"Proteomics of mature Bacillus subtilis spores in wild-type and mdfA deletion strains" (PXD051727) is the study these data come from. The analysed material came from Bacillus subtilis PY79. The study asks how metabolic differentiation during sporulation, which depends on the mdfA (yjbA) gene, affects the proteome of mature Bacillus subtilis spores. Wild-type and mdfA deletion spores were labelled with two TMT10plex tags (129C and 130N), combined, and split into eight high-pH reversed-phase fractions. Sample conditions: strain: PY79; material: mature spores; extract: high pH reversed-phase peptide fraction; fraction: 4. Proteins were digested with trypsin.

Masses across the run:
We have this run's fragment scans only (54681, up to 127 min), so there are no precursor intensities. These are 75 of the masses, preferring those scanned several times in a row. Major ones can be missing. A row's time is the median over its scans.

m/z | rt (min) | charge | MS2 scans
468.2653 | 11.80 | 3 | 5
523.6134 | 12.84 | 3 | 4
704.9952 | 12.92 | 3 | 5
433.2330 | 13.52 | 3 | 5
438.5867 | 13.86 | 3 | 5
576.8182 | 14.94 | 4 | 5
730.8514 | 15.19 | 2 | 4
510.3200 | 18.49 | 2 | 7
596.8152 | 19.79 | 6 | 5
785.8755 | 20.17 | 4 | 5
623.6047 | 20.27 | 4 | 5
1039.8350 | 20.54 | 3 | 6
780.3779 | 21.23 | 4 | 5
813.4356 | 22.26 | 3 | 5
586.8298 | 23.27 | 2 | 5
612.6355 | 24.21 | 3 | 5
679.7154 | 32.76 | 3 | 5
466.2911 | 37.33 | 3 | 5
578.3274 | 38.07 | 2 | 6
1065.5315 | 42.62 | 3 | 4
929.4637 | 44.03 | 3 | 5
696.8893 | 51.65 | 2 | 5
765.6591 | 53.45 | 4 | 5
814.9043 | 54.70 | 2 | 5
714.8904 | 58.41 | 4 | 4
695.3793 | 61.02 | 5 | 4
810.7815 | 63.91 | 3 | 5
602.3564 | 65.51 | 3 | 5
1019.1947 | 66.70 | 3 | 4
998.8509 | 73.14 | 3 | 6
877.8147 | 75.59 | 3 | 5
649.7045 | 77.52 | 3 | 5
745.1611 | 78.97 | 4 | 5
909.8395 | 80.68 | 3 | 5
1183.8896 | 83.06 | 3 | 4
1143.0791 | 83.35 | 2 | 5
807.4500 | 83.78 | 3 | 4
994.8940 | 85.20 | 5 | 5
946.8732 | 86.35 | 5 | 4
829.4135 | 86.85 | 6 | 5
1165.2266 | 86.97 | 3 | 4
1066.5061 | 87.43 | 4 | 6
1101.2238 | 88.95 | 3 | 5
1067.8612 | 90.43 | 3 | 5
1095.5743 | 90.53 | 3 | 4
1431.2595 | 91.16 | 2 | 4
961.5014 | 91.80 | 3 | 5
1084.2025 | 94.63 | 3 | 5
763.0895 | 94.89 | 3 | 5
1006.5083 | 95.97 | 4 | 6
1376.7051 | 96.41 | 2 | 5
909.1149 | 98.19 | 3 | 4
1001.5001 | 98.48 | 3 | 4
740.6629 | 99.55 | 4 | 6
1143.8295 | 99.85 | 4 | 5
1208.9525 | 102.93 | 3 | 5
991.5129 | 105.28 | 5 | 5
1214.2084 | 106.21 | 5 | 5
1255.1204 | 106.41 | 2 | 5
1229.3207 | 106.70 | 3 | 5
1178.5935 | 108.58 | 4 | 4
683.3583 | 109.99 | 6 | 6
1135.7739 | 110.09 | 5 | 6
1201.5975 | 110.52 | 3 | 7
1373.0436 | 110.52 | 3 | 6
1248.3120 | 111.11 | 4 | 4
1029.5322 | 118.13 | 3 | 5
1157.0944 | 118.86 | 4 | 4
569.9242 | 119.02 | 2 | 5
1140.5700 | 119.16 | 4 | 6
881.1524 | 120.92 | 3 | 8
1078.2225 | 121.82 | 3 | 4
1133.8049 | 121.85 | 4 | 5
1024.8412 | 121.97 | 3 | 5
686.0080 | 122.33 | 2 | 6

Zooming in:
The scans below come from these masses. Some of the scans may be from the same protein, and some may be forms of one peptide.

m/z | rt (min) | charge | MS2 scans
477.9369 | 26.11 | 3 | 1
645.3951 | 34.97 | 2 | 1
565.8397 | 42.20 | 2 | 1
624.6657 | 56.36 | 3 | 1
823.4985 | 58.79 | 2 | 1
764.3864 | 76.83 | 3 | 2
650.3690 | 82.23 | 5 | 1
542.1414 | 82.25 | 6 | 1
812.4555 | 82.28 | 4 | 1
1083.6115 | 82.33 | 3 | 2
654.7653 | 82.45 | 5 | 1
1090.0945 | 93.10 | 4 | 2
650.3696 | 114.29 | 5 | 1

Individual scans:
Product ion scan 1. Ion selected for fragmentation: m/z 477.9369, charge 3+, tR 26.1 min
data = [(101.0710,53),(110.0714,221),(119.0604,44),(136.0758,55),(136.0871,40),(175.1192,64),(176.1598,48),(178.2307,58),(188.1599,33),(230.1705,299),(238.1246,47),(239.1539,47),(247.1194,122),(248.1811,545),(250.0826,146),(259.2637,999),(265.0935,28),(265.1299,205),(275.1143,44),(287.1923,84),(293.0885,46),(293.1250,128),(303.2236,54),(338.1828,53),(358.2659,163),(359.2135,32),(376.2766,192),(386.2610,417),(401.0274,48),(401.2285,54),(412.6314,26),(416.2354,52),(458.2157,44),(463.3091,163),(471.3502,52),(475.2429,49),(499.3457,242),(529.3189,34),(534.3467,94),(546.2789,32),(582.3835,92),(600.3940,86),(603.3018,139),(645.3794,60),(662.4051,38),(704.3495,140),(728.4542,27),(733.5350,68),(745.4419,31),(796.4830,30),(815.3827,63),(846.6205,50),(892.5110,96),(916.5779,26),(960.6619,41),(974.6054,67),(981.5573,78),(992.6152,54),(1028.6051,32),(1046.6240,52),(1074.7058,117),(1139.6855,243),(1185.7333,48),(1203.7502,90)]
Assigned peaks: y1 175.1192; y2 338.1828; y3 475.2429; y3++ 238.1246; y4 546.2789; y5 603.3018; y6 704.3495; b1 287.1923; b2 386.2610; b3 499.3457; b4 600.3940; b5 728.4542; y3-NH3 458.2157; y4-NH3++ 265.1299; y7-NH3 815.3827; b4-H2O 582.3835; a2 358.2659; a3 471.3502; immonium Q 101.0710; immonium H 110.0714; immonium Y 136.0758; intact tag 230.1705
Suggested sequence: (+229.16)-GVITQTGAHYR
Posterior probability: 99%

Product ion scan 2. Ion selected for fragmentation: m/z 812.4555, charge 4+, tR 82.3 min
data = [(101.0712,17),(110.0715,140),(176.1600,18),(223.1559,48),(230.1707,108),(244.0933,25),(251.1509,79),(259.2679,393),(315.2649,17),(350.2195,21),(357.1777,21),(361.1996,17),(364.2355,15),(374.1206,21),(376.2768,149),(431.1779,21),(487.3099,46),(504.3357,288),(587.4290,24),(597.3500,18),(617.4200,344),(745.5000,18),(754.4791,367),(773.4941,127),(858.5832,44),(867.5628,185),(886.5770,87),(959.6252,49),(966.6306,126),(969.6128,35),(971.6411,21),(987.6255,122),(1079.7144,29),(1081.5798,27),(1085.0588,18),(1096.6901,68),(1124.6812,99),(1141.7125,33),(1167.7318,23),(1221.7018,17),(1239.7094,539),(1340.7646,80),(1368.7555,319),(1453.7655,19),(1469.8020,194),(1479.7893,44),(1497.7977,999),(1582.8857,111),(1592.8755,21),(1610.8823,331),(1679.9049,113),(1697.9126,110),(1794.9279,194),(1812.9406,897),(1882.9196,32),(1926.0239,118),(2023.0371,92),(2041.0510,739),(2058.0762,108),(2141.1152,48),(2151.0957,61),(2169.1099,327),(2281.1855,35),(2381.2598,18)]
Assigned peaks: y1 376.2768; y2 504.3357; y3 617.4200; y4 754.4791; y5 867.5628; y6 966.6306; y7 1079.7144; b1 587.4290; b3 773.4941; b4 886.5770; b5 987.6255; b6 1124.6812; y2-NH3 487.3099; b5-H2O 969.6128; b7-NH3 1221.7018; b9-NH3 1479.7893; b10-NH3 1592.8755; b11-NH3 1679.9049; b12-NH3 1794.9279; b14-NH3 2023.0371; b15-NH3 2151.0957; a3 745.5000; a4 858.5832; a5 959.6252; a6 1096.6901; VLH internal 350.2195; LDQ internal 357.1777; LHL internal 364.2355; SDLD internal 431.1779; immonium Q 101.0712; immonium H 110.0715; intact tag 230.1707
Suggested sequence: (+229.16)-K(+229.16)GELTHNEEISDLDQIVLHLQK(+229.16)
Posterior probability: 90%

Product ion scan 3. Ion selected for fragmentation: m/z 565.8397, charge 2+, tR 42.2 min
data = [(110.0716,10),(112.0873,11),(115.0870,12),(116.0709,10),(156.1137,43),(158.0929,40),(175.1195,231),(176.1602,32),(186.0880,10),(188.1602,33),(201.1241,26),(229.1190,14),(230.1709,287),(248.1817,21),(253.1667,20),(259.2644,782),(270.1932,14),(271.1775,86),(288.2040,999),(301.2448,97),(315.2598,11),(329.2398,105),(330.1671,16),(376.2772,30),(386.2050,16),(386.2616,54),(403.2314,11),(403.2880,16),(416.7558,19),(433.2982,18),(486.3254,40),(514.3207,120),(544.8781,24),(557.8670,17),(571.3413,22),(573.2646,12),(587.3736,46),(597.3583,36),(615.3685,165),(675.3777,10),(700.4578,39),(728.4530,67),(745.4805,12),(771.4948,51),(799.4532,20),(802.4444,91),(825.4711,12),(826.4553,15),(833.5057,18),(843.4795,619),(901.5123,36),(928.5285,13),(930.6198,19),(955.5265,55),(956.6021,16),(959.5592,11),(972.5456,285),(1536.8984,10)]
Assigned peaks: y1 175.1195; y2 288.2040; y3 403.2314; y7 802.4444; b1 329.2398; b2 386.2616; b3 514.3207; b4 615.3685; b5 728.4530; b6 843.4795; y1-NH3 158.0929; y2-H2O 270.1932; y2-NH3 271.1775; y3-NH3 386.2050; b4-H2O 597.3583; b6-H2O 825.4711; b6-NH3 826.4553; a1 301.2448; a3 486.3254; a4 587.3736; a5 700.4578; GQ internal 186.0880; LD-CO internal 201.1241; LD internal 229.1190; TLD internal 330.1671; immonium R-NH3 112.0873; intact tag 230.1709
Suggested sequence: (+229.16)-VGQTLDIR
Posterior probability: 99%

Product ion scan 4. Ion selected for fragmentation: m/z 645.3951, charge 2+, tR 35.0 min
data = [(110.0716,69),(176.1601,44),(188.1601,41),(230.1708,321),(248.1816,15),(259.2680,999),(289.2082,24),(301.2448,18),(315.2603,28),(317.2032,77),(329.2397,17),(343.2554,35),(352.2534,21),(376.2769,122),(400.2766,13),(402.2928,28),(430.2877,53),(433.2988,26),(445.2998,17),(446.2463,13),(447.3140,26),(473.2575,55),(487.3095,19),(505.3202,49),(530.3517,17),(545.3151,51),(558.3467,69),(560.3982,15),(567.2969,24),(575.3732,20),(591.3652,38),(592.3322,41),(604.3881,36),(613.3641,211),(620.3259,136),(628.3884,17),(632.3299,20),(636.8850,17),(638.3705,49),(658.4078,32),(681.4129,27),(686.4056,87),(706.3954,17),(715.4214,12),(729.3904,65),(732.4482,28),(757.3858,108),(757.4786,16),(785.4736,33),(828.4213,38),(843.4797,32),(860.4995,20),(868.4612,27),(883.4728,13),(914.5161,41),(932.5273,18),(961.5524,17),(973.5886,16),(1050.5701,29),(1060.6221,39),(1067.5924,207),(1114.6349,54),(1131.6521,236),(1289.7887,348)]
Assigned peaks: y1 376.2769; y2 505.3202; y3 604.3881; y4 732.4482; y5 860.4995; y6 973.5886; b1 317.2032; b2 430.2877; b3 558.3467; b4 686.4056; b5 785.4736; b6 914.5161; y2-H2O 487.3095; y4-NH3 715.4214; y5-NH3 843.4797; a1 289.2082; a2 402.2928; a3 530.3517; a4 658.4078; a5 757.4786; prec-NH3++ 636.8850; prec 1289.7887; intact tag 230.1708
Suggested sequence: (+229.16)-SLQQVEK(+229.16)
Posterior probability: 95%

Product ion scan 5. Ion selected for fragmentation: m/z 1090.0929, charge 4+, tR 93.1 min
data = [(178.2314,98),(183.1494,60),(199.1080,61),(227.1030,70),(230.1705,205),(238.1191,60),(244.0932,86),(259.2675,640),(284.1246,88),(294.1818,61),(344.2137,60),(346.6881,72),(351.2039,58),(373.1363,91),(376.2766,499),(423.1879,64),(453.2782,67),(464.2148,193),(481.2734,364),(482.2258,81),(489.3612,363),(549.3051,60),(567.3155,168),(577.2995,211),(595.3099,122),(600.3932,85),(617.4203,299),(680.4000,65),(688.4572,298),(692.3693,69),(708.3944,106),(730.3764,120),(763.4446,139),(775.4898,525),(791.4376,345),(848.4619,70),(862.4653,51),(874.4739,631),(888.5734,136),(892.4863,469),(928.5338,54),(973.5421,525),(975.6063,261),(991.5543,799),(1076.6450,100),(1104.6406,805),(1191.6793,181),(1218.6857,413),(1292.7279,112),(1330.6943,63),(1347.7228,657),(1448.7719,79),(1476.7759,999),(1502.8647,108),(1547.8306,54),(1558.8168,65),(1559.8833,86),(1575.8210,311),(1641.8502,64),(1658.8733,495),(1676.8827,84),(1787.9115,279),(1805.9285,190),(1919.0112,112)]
Assigned peaks: y1 376.2766; y2 489.3612; y3 617.4203; y4 688.4572; y5 775.4898; y6 888.5734; y7 975.6063; y9 1191.6793; y10 1292.7279; y12 1502.8647; y13 1559.8833; b1 344.2137; b2 481.2734; b4 692.3693; b4++ 346.6881; b5 791.4376; b6 892.4863; b7 991.5543; b8 1104.6406; b9 1218.6857; b10 1347.7228; b11 1476.7759; b13 1676.8827; b14 1805.9285; b15 1919.0112; y3-NH3 600.3932; b6-H2O 874.4739; b7-H2O 973.5421; b10-NH3 1330.6943; b11-NH3++ 730.3764; b12-NH3 1558.8168; b13-H2O 1658.8733; b14-H2O 1787.9115; a2 453.2782; a5 763.4446; a8 1076.6450; a11 1448.7719; PT internal 199.1080; PE internal 227.1030; NE internal 244.0932; PEG internal 284.1246; NEE internal 373.1363; PEGPT internal 482.2258; PEGPTI internal 595.3099; intact tag 230.1705
Suggested sequence: (+229.16)-NHPNVTVINEEVTEIPEGPTIIATGPLTSESLSAQLK(+229.16)
Posterior probability: 99%

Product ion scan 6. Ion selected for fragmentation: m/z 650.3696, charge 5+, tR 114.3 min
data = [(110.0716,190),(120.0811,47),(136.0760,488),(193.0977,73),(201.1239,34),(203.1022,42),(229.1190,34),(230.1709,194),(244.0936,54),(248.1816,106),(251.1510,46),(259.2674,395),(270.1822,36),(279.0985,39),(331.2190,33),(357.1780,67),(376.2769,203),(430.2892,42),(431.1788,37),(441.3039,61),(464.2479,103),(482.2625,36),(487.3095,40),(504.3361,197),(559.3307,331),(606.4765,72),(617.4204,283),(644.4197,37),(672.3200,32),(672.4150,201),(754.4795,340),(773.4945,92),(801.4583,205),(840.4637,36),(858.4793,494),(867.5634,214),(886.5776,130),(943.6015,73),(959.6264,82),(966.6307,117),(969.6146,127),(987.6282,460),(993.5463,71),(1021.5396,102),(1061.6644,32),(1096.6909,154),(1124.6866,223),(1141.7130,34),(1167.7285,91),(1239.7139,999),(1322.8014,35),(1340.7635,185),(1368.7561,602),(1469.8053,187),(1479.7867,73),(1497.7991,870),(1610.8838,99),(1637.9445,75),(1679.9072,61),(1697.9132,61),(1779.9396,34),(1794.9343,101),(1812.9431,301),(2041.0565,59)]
Assigned peaks: y1 376.2769; y2 504.3361; y3 617.4204; y4 754.4795; y5 867.5634; y6 966.6307; y9 1322.8014; y12 1637.9445; b3 773.4945; b4 886.5776; b5 987.6282; b6 1124.6866; b7 1239.7139; b8 1368.7561; b9 1497.7991; b10 1610.8838; b11 1697.9132; b12 1812.9431; b14 2041.0565; y2-NH3 487.3095; b5-H2O 969.6146; b9-H2O 1479.7867; b11-H2O 1679.9072; b11-H2O++ 840.4637; b12-H2O 1794.9343; a5 959.6264; a6 1096.6909; a8 1340.7635; a9 1469.8053; IS internal 201.1239; DL internal 229.1190; DQ internal 244.0936; LH internal 251.1510; LDQ internal 357.1780; SDLD internal 431.1788; immonium H 110.0716; intact tag 230.1709
Suggested sequence: (+229.16)-K(+229.16)GELTHDEEISDLDQIVLHLQK(+229.16)
Posterior probability: 99%

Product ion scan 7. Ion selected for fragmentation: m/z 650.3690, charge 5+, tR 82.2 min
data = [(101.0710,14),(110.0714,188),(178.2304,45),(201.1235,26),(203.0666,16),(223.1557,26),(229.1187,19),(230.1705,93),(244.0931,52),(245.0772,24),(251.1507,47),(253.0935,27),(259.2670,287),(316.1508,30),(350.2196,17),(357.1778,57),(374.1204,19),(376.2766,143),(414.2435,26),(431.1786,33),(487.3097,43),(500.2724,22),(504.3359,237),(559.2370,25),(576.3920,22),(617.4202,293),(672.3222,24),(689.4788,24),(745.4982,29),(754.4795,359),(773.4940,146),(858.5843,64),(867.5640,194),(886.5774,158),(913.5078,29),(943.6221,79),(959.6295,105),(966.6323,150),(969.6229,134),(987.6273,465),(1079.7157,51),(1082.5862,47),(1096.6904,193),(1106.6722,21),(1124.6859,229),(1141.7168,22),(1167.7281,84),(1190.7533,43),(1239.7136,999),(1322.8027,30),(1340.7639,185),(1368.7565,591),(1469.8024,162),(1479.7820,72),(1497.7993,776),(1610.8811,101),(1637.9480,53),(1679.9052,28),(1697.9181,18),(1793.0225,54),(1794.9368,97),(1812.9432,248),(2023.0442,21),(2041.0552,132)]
The same precursor as scan 6, but 32 min earlier. Shared peaks include scan 6's y1, y2, y3, y4, y5, y6, y9 and y12.
Assigned peaks: y1 376.2766; y2 504.3359; y3 617.4202; y4 754.4795; y5 867.5640; y6 966.6323; y7 1079.7157; y9 1322.8027; y12 1637.9480; b3 773.4940; b4 886.5774; b5 987.6273; b6 1124.6859; b7 1239.7136; b8 1368.7565; b9 1497.7993; b10 1610.8811; b11 1697.9181; b12 1812.9432; b14 2041.0552; y2-NH3 487.3097; y8-NH3 1190.7533; b5-H2O 969.6229; b6-H2O 1106.6722; b9-H2O 1479.7820; b11-H2O 1679.9052; b12-H2O 1794.9368; b14-H2O 2023.0442; a3 745.4982; a4 858.5843; a5 959.6295; a6 1096.6904; a8 1340.7639; a9 1469.8024; IS internal 201.1235; SD internal 203.0666; LH-CO internal 223.1557; DL internal 229.1187; DQ internal 244.0931; DE internal 245.0772; LH internal 251.1507; HD internal 253.0935; ISD internal 316.1508; VLH internal 350.2196; LDQ internal 357.1778; DEE internal 374.1204; SDLD internal 431.1786; immonium Q 101.0710; immonium H 110.0714; intact tag 230.1705
Suggested sequence: (+229.16)-K(+229.16)GELTHDEEISDLDQIVLHLQK(+229.16)
Posterior probability: 99%

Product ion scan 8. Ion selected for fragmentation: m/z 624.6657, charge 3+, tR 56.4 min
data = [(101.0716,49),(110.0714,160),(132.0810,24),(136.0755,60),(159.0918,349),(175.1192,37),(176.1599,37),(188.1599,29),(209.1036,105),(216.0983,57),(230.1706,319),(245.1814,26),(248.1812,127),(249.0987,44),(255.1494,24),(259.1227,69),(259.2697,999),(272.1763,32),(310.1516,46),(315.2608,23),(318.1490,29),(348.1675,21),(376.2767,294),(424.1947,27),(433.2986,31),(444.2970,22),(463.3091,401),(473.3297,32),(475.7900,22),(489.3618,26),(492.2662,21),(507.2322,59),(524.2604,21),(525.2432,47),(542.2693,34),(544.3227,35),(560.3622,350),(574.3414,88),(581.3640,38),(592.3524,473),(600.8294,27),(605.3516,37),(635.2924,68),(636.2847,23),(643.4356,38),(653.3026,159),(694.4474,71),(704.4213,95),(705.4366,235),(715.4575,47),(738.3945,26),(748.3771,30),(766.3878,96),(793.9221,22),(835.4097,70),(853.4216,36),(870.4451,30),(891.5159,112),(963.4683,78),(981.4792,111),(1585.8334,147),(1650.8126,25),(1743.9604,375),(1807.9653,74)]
Assigned peaks: y1 376.2767; y2 463.3091; y3 592.3524; y4 705.4366; y5 891.5159; b2 209.1036; b3 310.1516; b4 424.1947; b5 525.2432; b6 653.3026; b7 766.3878; b8 853.4216; b9 981.4792; y3-H2O 574.3414; b5-H2O 507.2322; b6-H2O 635.2924; b6-H2O++ 318.1490; b7-H2O 748.3771; b8-H2O 835.4097; b9-H2O 963.4683; a7 738.3945; TN internal 216.0983; immonium Q 101.0716; immonium H 110.0714; immonium W 159.0918; intact tag 230.1706
Suggested sequence: AHTNTQLSQWLESK(+229.16)
Posterior probability: 99%

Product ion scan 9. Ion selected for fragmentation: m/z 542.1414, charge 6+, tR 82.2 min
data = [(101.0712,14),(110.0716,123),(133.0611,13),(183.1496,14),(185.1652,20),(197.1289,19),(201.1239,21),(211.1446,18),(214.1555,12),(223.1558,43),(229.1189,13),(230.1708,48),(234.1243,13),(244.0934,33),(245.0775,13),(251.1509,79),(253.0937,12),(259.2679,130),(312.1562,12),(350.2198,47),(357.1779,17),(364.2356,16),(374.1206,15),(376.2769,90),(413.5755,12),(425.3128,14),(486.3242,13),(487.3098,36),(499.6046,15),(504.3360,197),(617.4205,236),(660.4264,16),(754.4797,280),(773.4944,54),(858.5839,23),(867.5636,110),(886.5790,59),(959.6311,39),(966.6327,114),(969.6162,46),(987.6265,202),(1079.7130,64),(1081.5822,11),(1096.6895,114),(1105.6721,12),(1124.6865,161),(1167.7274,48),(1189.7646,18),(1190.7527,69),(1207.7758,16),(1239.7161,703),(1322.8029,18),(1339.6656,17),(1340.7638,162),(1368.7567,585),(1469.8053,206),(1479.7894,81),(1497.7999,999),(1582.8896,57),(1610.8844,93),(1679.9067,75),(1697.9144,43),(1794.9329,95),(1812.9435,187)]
The same neutral mass as scan 7, at another charge and at about the same time. Recurring here: scan 7's y1, y2, y3, y4, y5, y6, y7 and y9.
Assigned peaks: y1 376.2769; y2 504.3360; y3 617.4205; y4 754.4797; y5 867.5636; y6 966.6327; y7 1079.7130; y8 1207.7758; y9 1322.8029; b3 773.4944; b4 886.5790; b5 987.6265; b6 1124.6865; b7 1239.7161; b8 1368.7567; b9 1497.7999; b10 1610.8844; b11 1697.9144; b12 1812.9435; y2-H2O 486.3242; y2-NH3 487.3098; y8-NH3 1190.7527; b5-H2O 969.6162; b9-H2O 1479.7894; b11-H2O 1679.9067; b12-H2O 1794.9329; a4 858.5839; a5 959.6311; a6 1096.6895; a8 1340.7638; a9 1469.8053; a10 1582.8896; IS internal 201.1239; LH-CO internal 223.1558; DL internal 229.1189; DQ internal 244.0934; DE internal 245.0775; LH internal 251.1509; HD internal 253.0937; VLH internal 350.2198; LDQ internal 357.1779; LHL internal 364.2356; DEE internal 374.1206; immonium Q 101.0712; immonium H 110.0716; intact tag 230.1708
Suggested sequence: (+229.16)-K(+229.16)GELTHDEEISDLDQIVLHLQK(+229.16)
Posterior probability: 99%

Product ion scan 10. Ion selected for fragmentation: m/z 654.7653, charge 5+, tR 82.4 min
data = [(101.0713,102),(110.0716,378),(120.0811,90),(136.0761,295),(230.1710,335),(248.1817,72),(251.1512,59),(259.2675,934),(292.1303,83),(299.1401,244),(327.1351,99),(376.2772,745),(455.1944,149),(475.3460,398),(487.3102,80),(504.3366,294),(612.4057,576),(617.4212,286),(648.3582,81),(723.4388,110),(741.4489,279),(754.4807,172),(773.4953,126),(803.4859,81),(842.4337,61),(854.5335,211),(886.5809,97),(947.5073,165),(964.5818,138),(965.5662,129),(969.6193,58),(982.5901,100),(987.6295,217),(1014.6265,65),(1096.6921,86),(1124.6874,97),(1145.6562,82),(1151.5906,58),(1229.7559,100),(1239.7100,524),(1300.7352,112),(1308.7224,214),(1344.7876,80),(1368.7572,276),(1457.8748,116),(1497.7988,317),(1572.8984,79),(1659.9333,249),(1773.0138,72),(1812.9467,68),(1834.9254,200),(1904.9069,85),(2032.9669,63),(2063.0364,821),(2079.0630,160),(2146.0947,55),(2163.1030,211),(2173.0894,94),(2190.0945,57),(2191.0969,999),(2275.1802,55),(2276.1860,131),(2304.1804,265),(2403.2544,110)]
Compared with scan 6, this peptide measures about 21.98 Da heavier. Recurring here: scan 6's b7, b8, b9, b12, y1, y2, y3 and y4. Moved by the same mass: that scan's b14 to 2063.0364, y9 to 1344.7876, y12 to 1659.9333.
Assigned peaks: y1 376.2772; y2 504.3366; y3 617.4212; y4 754.4807; y9 1344.7876; y10 1457.8748; y11 1572.8984; y12 1659.9333; y13 1773.0138; b3 773.4953; b4 886.5809; b5 987.6295; b6 1124.6874; b7 1239.7100; b8 1368.7572; b9 1497.7988; b12 1812.9467; b14 2063.0364; b15 2191.0969; b16 2304.1804; b17 2403.2544; y2-NH3 487.3102; b5-H2O 969.6193; b15-H2O 2173.0894; a6 1096.6921; a15 2163.1030; a16 2276.1860; LH internal 251.1512; immonium Q 101.0713; immonium H 110.0716; intact tag 230.1710
Suggested sequence: (+229.16)-K(+229.16)GELTHDEEISDLDQIVLHLQK(+229.16) and a sodium ion in place of a proton (+21.982 Da), position not fixed by the fragments
Posterior probability: 90%

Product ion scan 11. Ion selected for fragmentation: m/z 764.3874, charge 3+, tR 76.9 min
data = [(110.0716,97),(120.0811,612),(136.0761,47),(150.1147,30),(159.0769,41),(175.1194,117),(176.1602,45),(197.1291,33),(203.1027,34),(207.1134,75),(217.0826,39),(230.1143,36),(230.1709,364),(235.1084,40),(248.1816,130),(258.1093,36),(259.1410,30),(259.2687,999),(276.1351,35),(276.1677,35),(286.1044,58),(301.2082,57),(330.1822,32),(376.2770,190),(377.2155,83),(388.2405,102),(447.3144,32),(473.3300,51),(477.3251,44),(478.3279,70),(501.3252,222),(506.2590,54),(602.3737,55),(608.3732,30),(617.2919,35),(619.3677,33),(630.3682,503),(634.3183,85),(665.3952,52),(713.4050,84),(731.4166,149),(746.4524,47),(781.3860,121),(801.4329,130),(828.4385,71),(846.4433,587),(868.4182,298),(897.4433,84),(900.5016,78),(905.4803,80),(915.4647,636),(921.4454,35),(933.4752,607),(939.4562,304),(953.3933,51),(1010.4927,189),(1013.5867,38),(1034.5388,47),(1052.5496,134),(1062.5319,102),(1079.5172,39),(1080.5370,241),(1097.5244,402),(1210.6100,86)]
Assigned peaks: y1 175.1194; y2 276.1677; y3 377.2155; y4 506.2590; y5 634.3183; y6 781.3860; y7 868.4182; y8 939.4562; y9 1010.4927; y10 1097.5244; y11 1210.6100; b1 301.2082; b2 388.2405; b3 501.3252; b4 630.3682; b5 731.4166; b6 846.4433; b7 933.4752; b8 1080.5370; y2-NH3 259.1410; y5-NH3 617.2919; y8-H2O 921.4454; y10-H2O 1079.5172; b5-H2O 713.4050; b6-H2O 828.4385; b7-H2O 915.4647; b8-H2O 1062.5319; a3 473.3300; a4 602.3737; a7 905.4803; a8 1052.5496; SA internal 159.0769; TT internal 203.1027; SF-CO internal 207.1134; TD internal 217.0826; SAA internal 230.1143; SF internal 235.1084; QE internal 258.1093; FQ internal 276.1351; immonium F 120.0811; intact tag 230.1709
Suggested sequence: (+229.16)-ASLETDSFLSAASFQETTR selected as M+1
Posterior probability: 90%

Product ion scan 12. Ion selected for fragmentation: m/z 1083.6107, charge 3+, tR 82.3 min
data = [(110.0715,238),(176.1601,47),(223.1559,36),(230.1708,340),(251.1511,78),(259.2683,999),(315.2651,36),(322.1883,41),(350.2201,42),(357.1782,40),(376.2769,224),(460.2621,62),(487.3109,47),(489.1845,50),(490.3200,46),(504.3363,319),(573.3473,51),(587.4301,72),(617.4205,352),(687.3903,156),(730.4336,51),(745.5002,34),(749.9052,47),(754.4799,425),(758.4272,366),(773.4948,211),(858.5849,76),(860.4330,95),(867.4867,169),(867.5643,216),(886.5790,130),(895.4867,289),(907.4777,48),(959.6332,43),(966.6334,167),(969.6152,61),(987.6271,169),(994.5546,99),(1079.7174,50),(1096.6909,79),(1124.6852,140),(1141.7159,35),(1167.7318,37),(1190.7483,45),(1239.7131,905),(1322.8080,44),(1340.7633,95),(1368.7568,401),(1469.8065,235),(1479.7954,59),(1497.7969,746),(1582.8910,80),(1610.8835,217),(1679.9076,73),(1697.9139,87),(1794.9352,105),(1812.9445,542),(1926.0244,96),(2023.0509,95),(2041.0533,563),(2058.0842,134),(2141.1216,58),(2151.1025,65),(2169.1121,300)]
Assigned peaks: y1 376.2769; y2 504.3363; y3 617.4205; y4 754.4799; y5 867.5643; y6 966.6334; y7 1079.7174; y9 1322.8080; b1 587.4301; b3 773.4948; b4 886.5790; b5 987.6271; b6 1124.6852; b7 1239.7131; b8 1368.7568; b9 1497.7969; b10 1610.8835; b11 1697.9139; b12 1812.9445; b13 1926.0244; b14 2041.0533; b15 2169.1121; y2-NH3 487.3109; y8-NH3 1190.7483; b5-H2O 969.6152; b9-H2O 1479.7954; b11-H2O 1679.9076; b12-H2O 1794.9352; b14-H2O 2023.0509; b15-H2O 2151.1025; a3 745.5002; a4 858.5849; a5 959.6332; a6 1096.6909; a8 1340.7633; a9 1469.8065; a10 1582.8910; a15 2141.1216; LH-CO internal 223.1559; LH internal 251.1511; VLH internal 350.2201; LDQ internal 357.1782; immonium H 110.0715; intact tag 230.1708
Suggested sequence: (+229.16)-K(+229.16)GELTHDEEISDLDQIVLHLQK(+229.16) selected as M+1
Posterior probability: 99%

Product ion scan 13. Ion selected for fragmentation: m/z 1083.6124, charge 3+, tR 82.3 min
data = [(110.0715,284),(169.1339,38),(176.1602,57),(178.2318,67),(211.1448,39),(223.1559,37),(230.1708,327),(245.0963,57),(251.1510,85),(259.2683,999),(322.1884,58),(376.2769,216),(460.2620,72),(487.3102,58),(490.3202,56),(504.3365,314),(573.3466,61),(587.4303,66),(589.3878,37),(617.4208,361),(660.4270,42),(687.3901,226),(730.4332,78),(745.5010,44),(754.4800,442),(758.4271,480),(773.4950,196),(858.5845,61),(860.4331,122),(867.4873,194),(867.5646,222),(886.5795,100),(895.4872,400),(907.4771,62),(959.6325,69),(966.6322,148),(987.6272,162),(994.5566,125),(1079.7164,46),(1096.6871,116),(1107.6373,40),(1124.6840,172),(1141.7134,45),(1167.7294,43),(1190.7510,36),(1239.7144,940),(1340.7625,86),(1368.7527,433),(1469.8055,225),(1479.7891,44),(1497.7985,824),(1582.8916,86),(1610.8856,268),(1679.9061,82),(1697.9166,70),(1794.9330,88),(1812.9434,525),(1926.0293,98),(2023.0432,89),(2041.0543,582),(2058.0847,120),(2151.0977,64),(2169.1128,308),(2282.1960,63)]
Assigned peaks: y1 376.2769; y2 504.3365; y3 617.4208; y4 754.4800; y5 867.5646; y6 966.6322; y7 1079.7164; b1 587.4303; b3 773.4950; b4 886.5795; b5 987.6272; b6 1124.6840; b7 1239.7144; b8 1368.7527; b9 1497.7985; b10 1610.8856; b11 1697.9166; b12 1812.9434; b13 1926.0293; b14 2041.0543; b15 2169.1128; b16 2282.1960; y2-NH3 487.3102; y8-NH3 1190.7510; b9-H2O 1479.7891; b11-H2O 1679.9061; b12-H2O 1794.9330; b14-H2O 2023.0432; b15-H2O 2151.0977; a3 745.5010; a4 858.5845; a5 959.6325; a6 1096.6871; a8 1340.7625; a9 1469.8055; a10 1582.8916; LH-CO internal 223.1559; LH internal 251.1510; immonium H 110.0715; intact tag 230.1708
Suggested sequence: (+229.16)-K(+229.16)GELTHDEEISDLDQIVLHLQK(+229.16) selected as M+1
Posterior probability: 99%

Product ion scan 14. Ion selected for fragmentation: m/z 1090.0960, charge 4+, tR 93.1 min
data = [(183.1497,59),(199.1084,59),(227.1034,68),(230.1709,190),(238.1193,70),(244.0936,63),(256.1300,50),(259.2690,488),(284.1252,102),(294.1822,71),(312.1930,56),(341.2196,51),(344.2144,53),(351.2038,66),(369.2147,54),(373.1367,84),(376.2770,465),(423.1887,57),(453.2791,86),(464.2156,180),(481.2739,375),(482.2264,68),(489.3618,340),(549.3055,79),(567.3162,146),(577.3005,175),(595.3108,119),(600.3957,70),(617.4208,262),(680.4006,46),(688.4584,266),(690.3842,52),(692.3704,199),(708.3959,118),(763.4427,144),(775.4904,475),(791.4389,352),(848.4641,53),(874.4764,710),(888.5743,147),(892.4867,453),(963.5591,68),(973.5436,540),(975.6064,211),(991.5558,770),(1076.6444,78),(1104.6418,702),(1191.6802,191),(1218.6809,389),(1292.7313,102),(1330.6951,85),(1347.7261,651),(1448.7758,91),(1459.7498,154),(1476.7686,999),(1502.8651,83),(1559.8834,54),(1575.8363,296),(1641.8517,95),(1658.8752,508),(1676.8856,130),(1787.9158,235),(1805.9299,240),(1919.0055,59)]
The same precursor as scan 5 and at about the same time. Shared peaks include that scan's y4, y5, y6, y7, y9, y10, y12 and y13.
Assigned peaks: y1 376.2770; y2 489.3618; y3 617.4208; y4 688.4584; y5 775.4904; y6 888.5743; y7 975.6064; y9 1191.6802; y10 1292.7313; y12 1502.8651; y13 1559.8834; b1 344.2144; b2 481.2739; b4 692.3704; b5 791.4389; b6 892.4867; b7 991.5558; b8 1104.6418; b9 1218.6809; b10 1347.7261; b11 1476.7686; b12 1575.8363; b13 1676.8856; b14 1805.9299; b15 1919.0055; y3-NH3 600.3957; b6-H2O 874.4764; b7-H2O 973.5436; b10-NH3 1330.6951; b11-NH3 1459.7498; b13-H2O 1658.8752; b14-H2O 1787.9158; a2 453.2791; a5 763.4427; a7 963.5591; a8 1076.6444; a11 1448.7758; PT internal 199.1084; PE internal 227.1034; GPT-H2O internal 238.1193; NE internal 244.0936; GPT internal 256.1300; PEG internal 284.1252; PTI-H2O internal 294.1822; PTI internal 312.1930; GPTI internal 369.2147; NEE internal 373.1367; PEGPT internal 482.2264; PEGPTI internal 595.3108; intact tag 230.1709
Suggested sequence: (+229.16)-NHPNVTVINEEVTEIPEGPTIIATGPLTSESLSAQLK(+229.16)
Posterior probability: 99%

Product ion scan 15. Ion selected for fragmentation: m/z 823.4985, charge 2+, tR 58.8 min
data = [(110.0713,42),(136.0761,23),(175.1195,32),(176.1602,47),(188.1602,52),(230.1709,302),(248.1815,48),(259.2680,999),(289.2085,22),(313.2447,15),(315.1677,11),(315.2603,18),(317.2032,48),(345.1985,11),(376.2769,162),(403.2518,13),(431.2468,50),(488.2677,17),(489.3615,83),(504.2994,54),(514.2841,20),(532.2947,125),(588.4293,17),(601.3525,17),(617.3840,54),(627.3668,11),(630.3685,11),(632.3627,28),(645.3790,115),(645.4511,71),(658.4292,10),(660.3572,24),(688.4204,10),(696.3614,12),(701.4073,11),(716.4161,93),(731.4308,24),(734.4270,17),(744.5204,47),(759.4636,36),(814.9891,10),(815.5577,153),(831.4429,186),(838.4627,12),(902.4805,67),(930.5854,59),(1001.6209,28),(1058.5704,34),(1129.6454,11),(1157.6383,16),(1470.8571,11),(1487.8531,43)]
Assigned peaks: y1 376.2769; y2 489.3615; y3 588.4293; y4 645.4511; y5 744.5204; y6 815.5577; y7 930.5854; y8 1001.6209; b1 317.2032; b2 431.2468; b3 532.2947; b4 645.3790; b5 716.4161; b6 831.4429; b7 902.4805; b9 1058.5704; b10 1157.6383; b3-H2O 514.2841; b4-H2O 627.3668; a1 289.2085; a2 403.2518; a3 504.2994; a4 617.3840; a5 688.4204; a10 1129.6454; prec-NH3++ 814.9891; intact tag 230.1709
Suggested sequence: (+229.16)-SNTLAN(+0.98)AVGVLK(+229.16)
Posterior probability: 99%

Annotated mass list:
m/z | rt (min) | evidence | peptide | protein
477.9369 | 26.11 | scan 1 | (+229.16)-GVITQTGAHYR | mnmG
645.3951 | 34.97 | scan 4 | (+229.16)-SLQQVEK(+229.16) | mnmG
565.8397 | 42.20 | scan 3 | (+229.16)-VGQTLDIR | ymzB
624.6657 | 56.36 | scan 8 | AHTNTQLSQWLESK(+229.16) | ymzB
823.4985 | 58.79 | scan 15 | (+229.16)-SNTLAN(+0.98)AVGVLK(+229.16) | trmFO
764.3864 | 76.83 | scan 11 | (+229.16)-ASLETDSFLSAASFQETTR selected as M+1 | rpoC
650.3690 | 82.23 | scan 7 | (+229.16)-K(+229.16)GELTHDEEISDLDQIVLHLQK(+229.16) | ymzB
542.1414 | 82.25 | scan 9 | (+229.16)-K(+229.16)GELTHDEEISDLDQIVLHLQK(+229.16) | ymzB
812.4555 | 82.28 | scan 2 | (+229.16)-K(+229.16)GELTHNEEISDLDQIVLHLQK(+229.16) | a variant or close relative of ymzB
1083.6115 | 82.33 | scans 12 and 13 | (+229.16)-K(+229.16)GELTHDEEISDLDQIVLHLQK(+229.16) selected as M+1 | ymzB
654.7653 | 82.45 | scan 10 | (+229.16)-K(+229.16)GELTHDEEISDLDQIVLHLQK(+229.16) + a sodium ion in place of a proton (+21.982 Da) (site open) | ymzB
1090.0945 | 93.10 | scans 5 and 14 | (+229.16)-NHPNVTVINEEVTEIPEGPTIIATGPLTSESLSAQLK(+229.16) | trmFO
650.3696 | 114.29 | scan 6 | (+229.16)-K(+229.16)GELTHDEEISDLDQIVLHLQK(+229.16) | ymzB

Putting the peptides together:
- Scans 1 and 4: 2 peptides of tRNA uridine 5-carboxymethylaminomethyl modification enzyme MnmG (mnmG, P25812). These scans cover residues 138-148 and 554-560 of its 628 residues.
- Scans 2, 3, 6, 7, 8, 9, 10, 12 and 13: 4 peptides of Uncharacterized protein YmzB (ymzB, O31786) or of its close relatives.
- Scans 5, 14 and 15: 2 peptides of Methylenetetrahydrofolate--tRNA-(uracil-5-)-methyltransferase TrmFO (trmFO, P39815). These scans cover residues 59-70 and 112-148 of its 435 residues.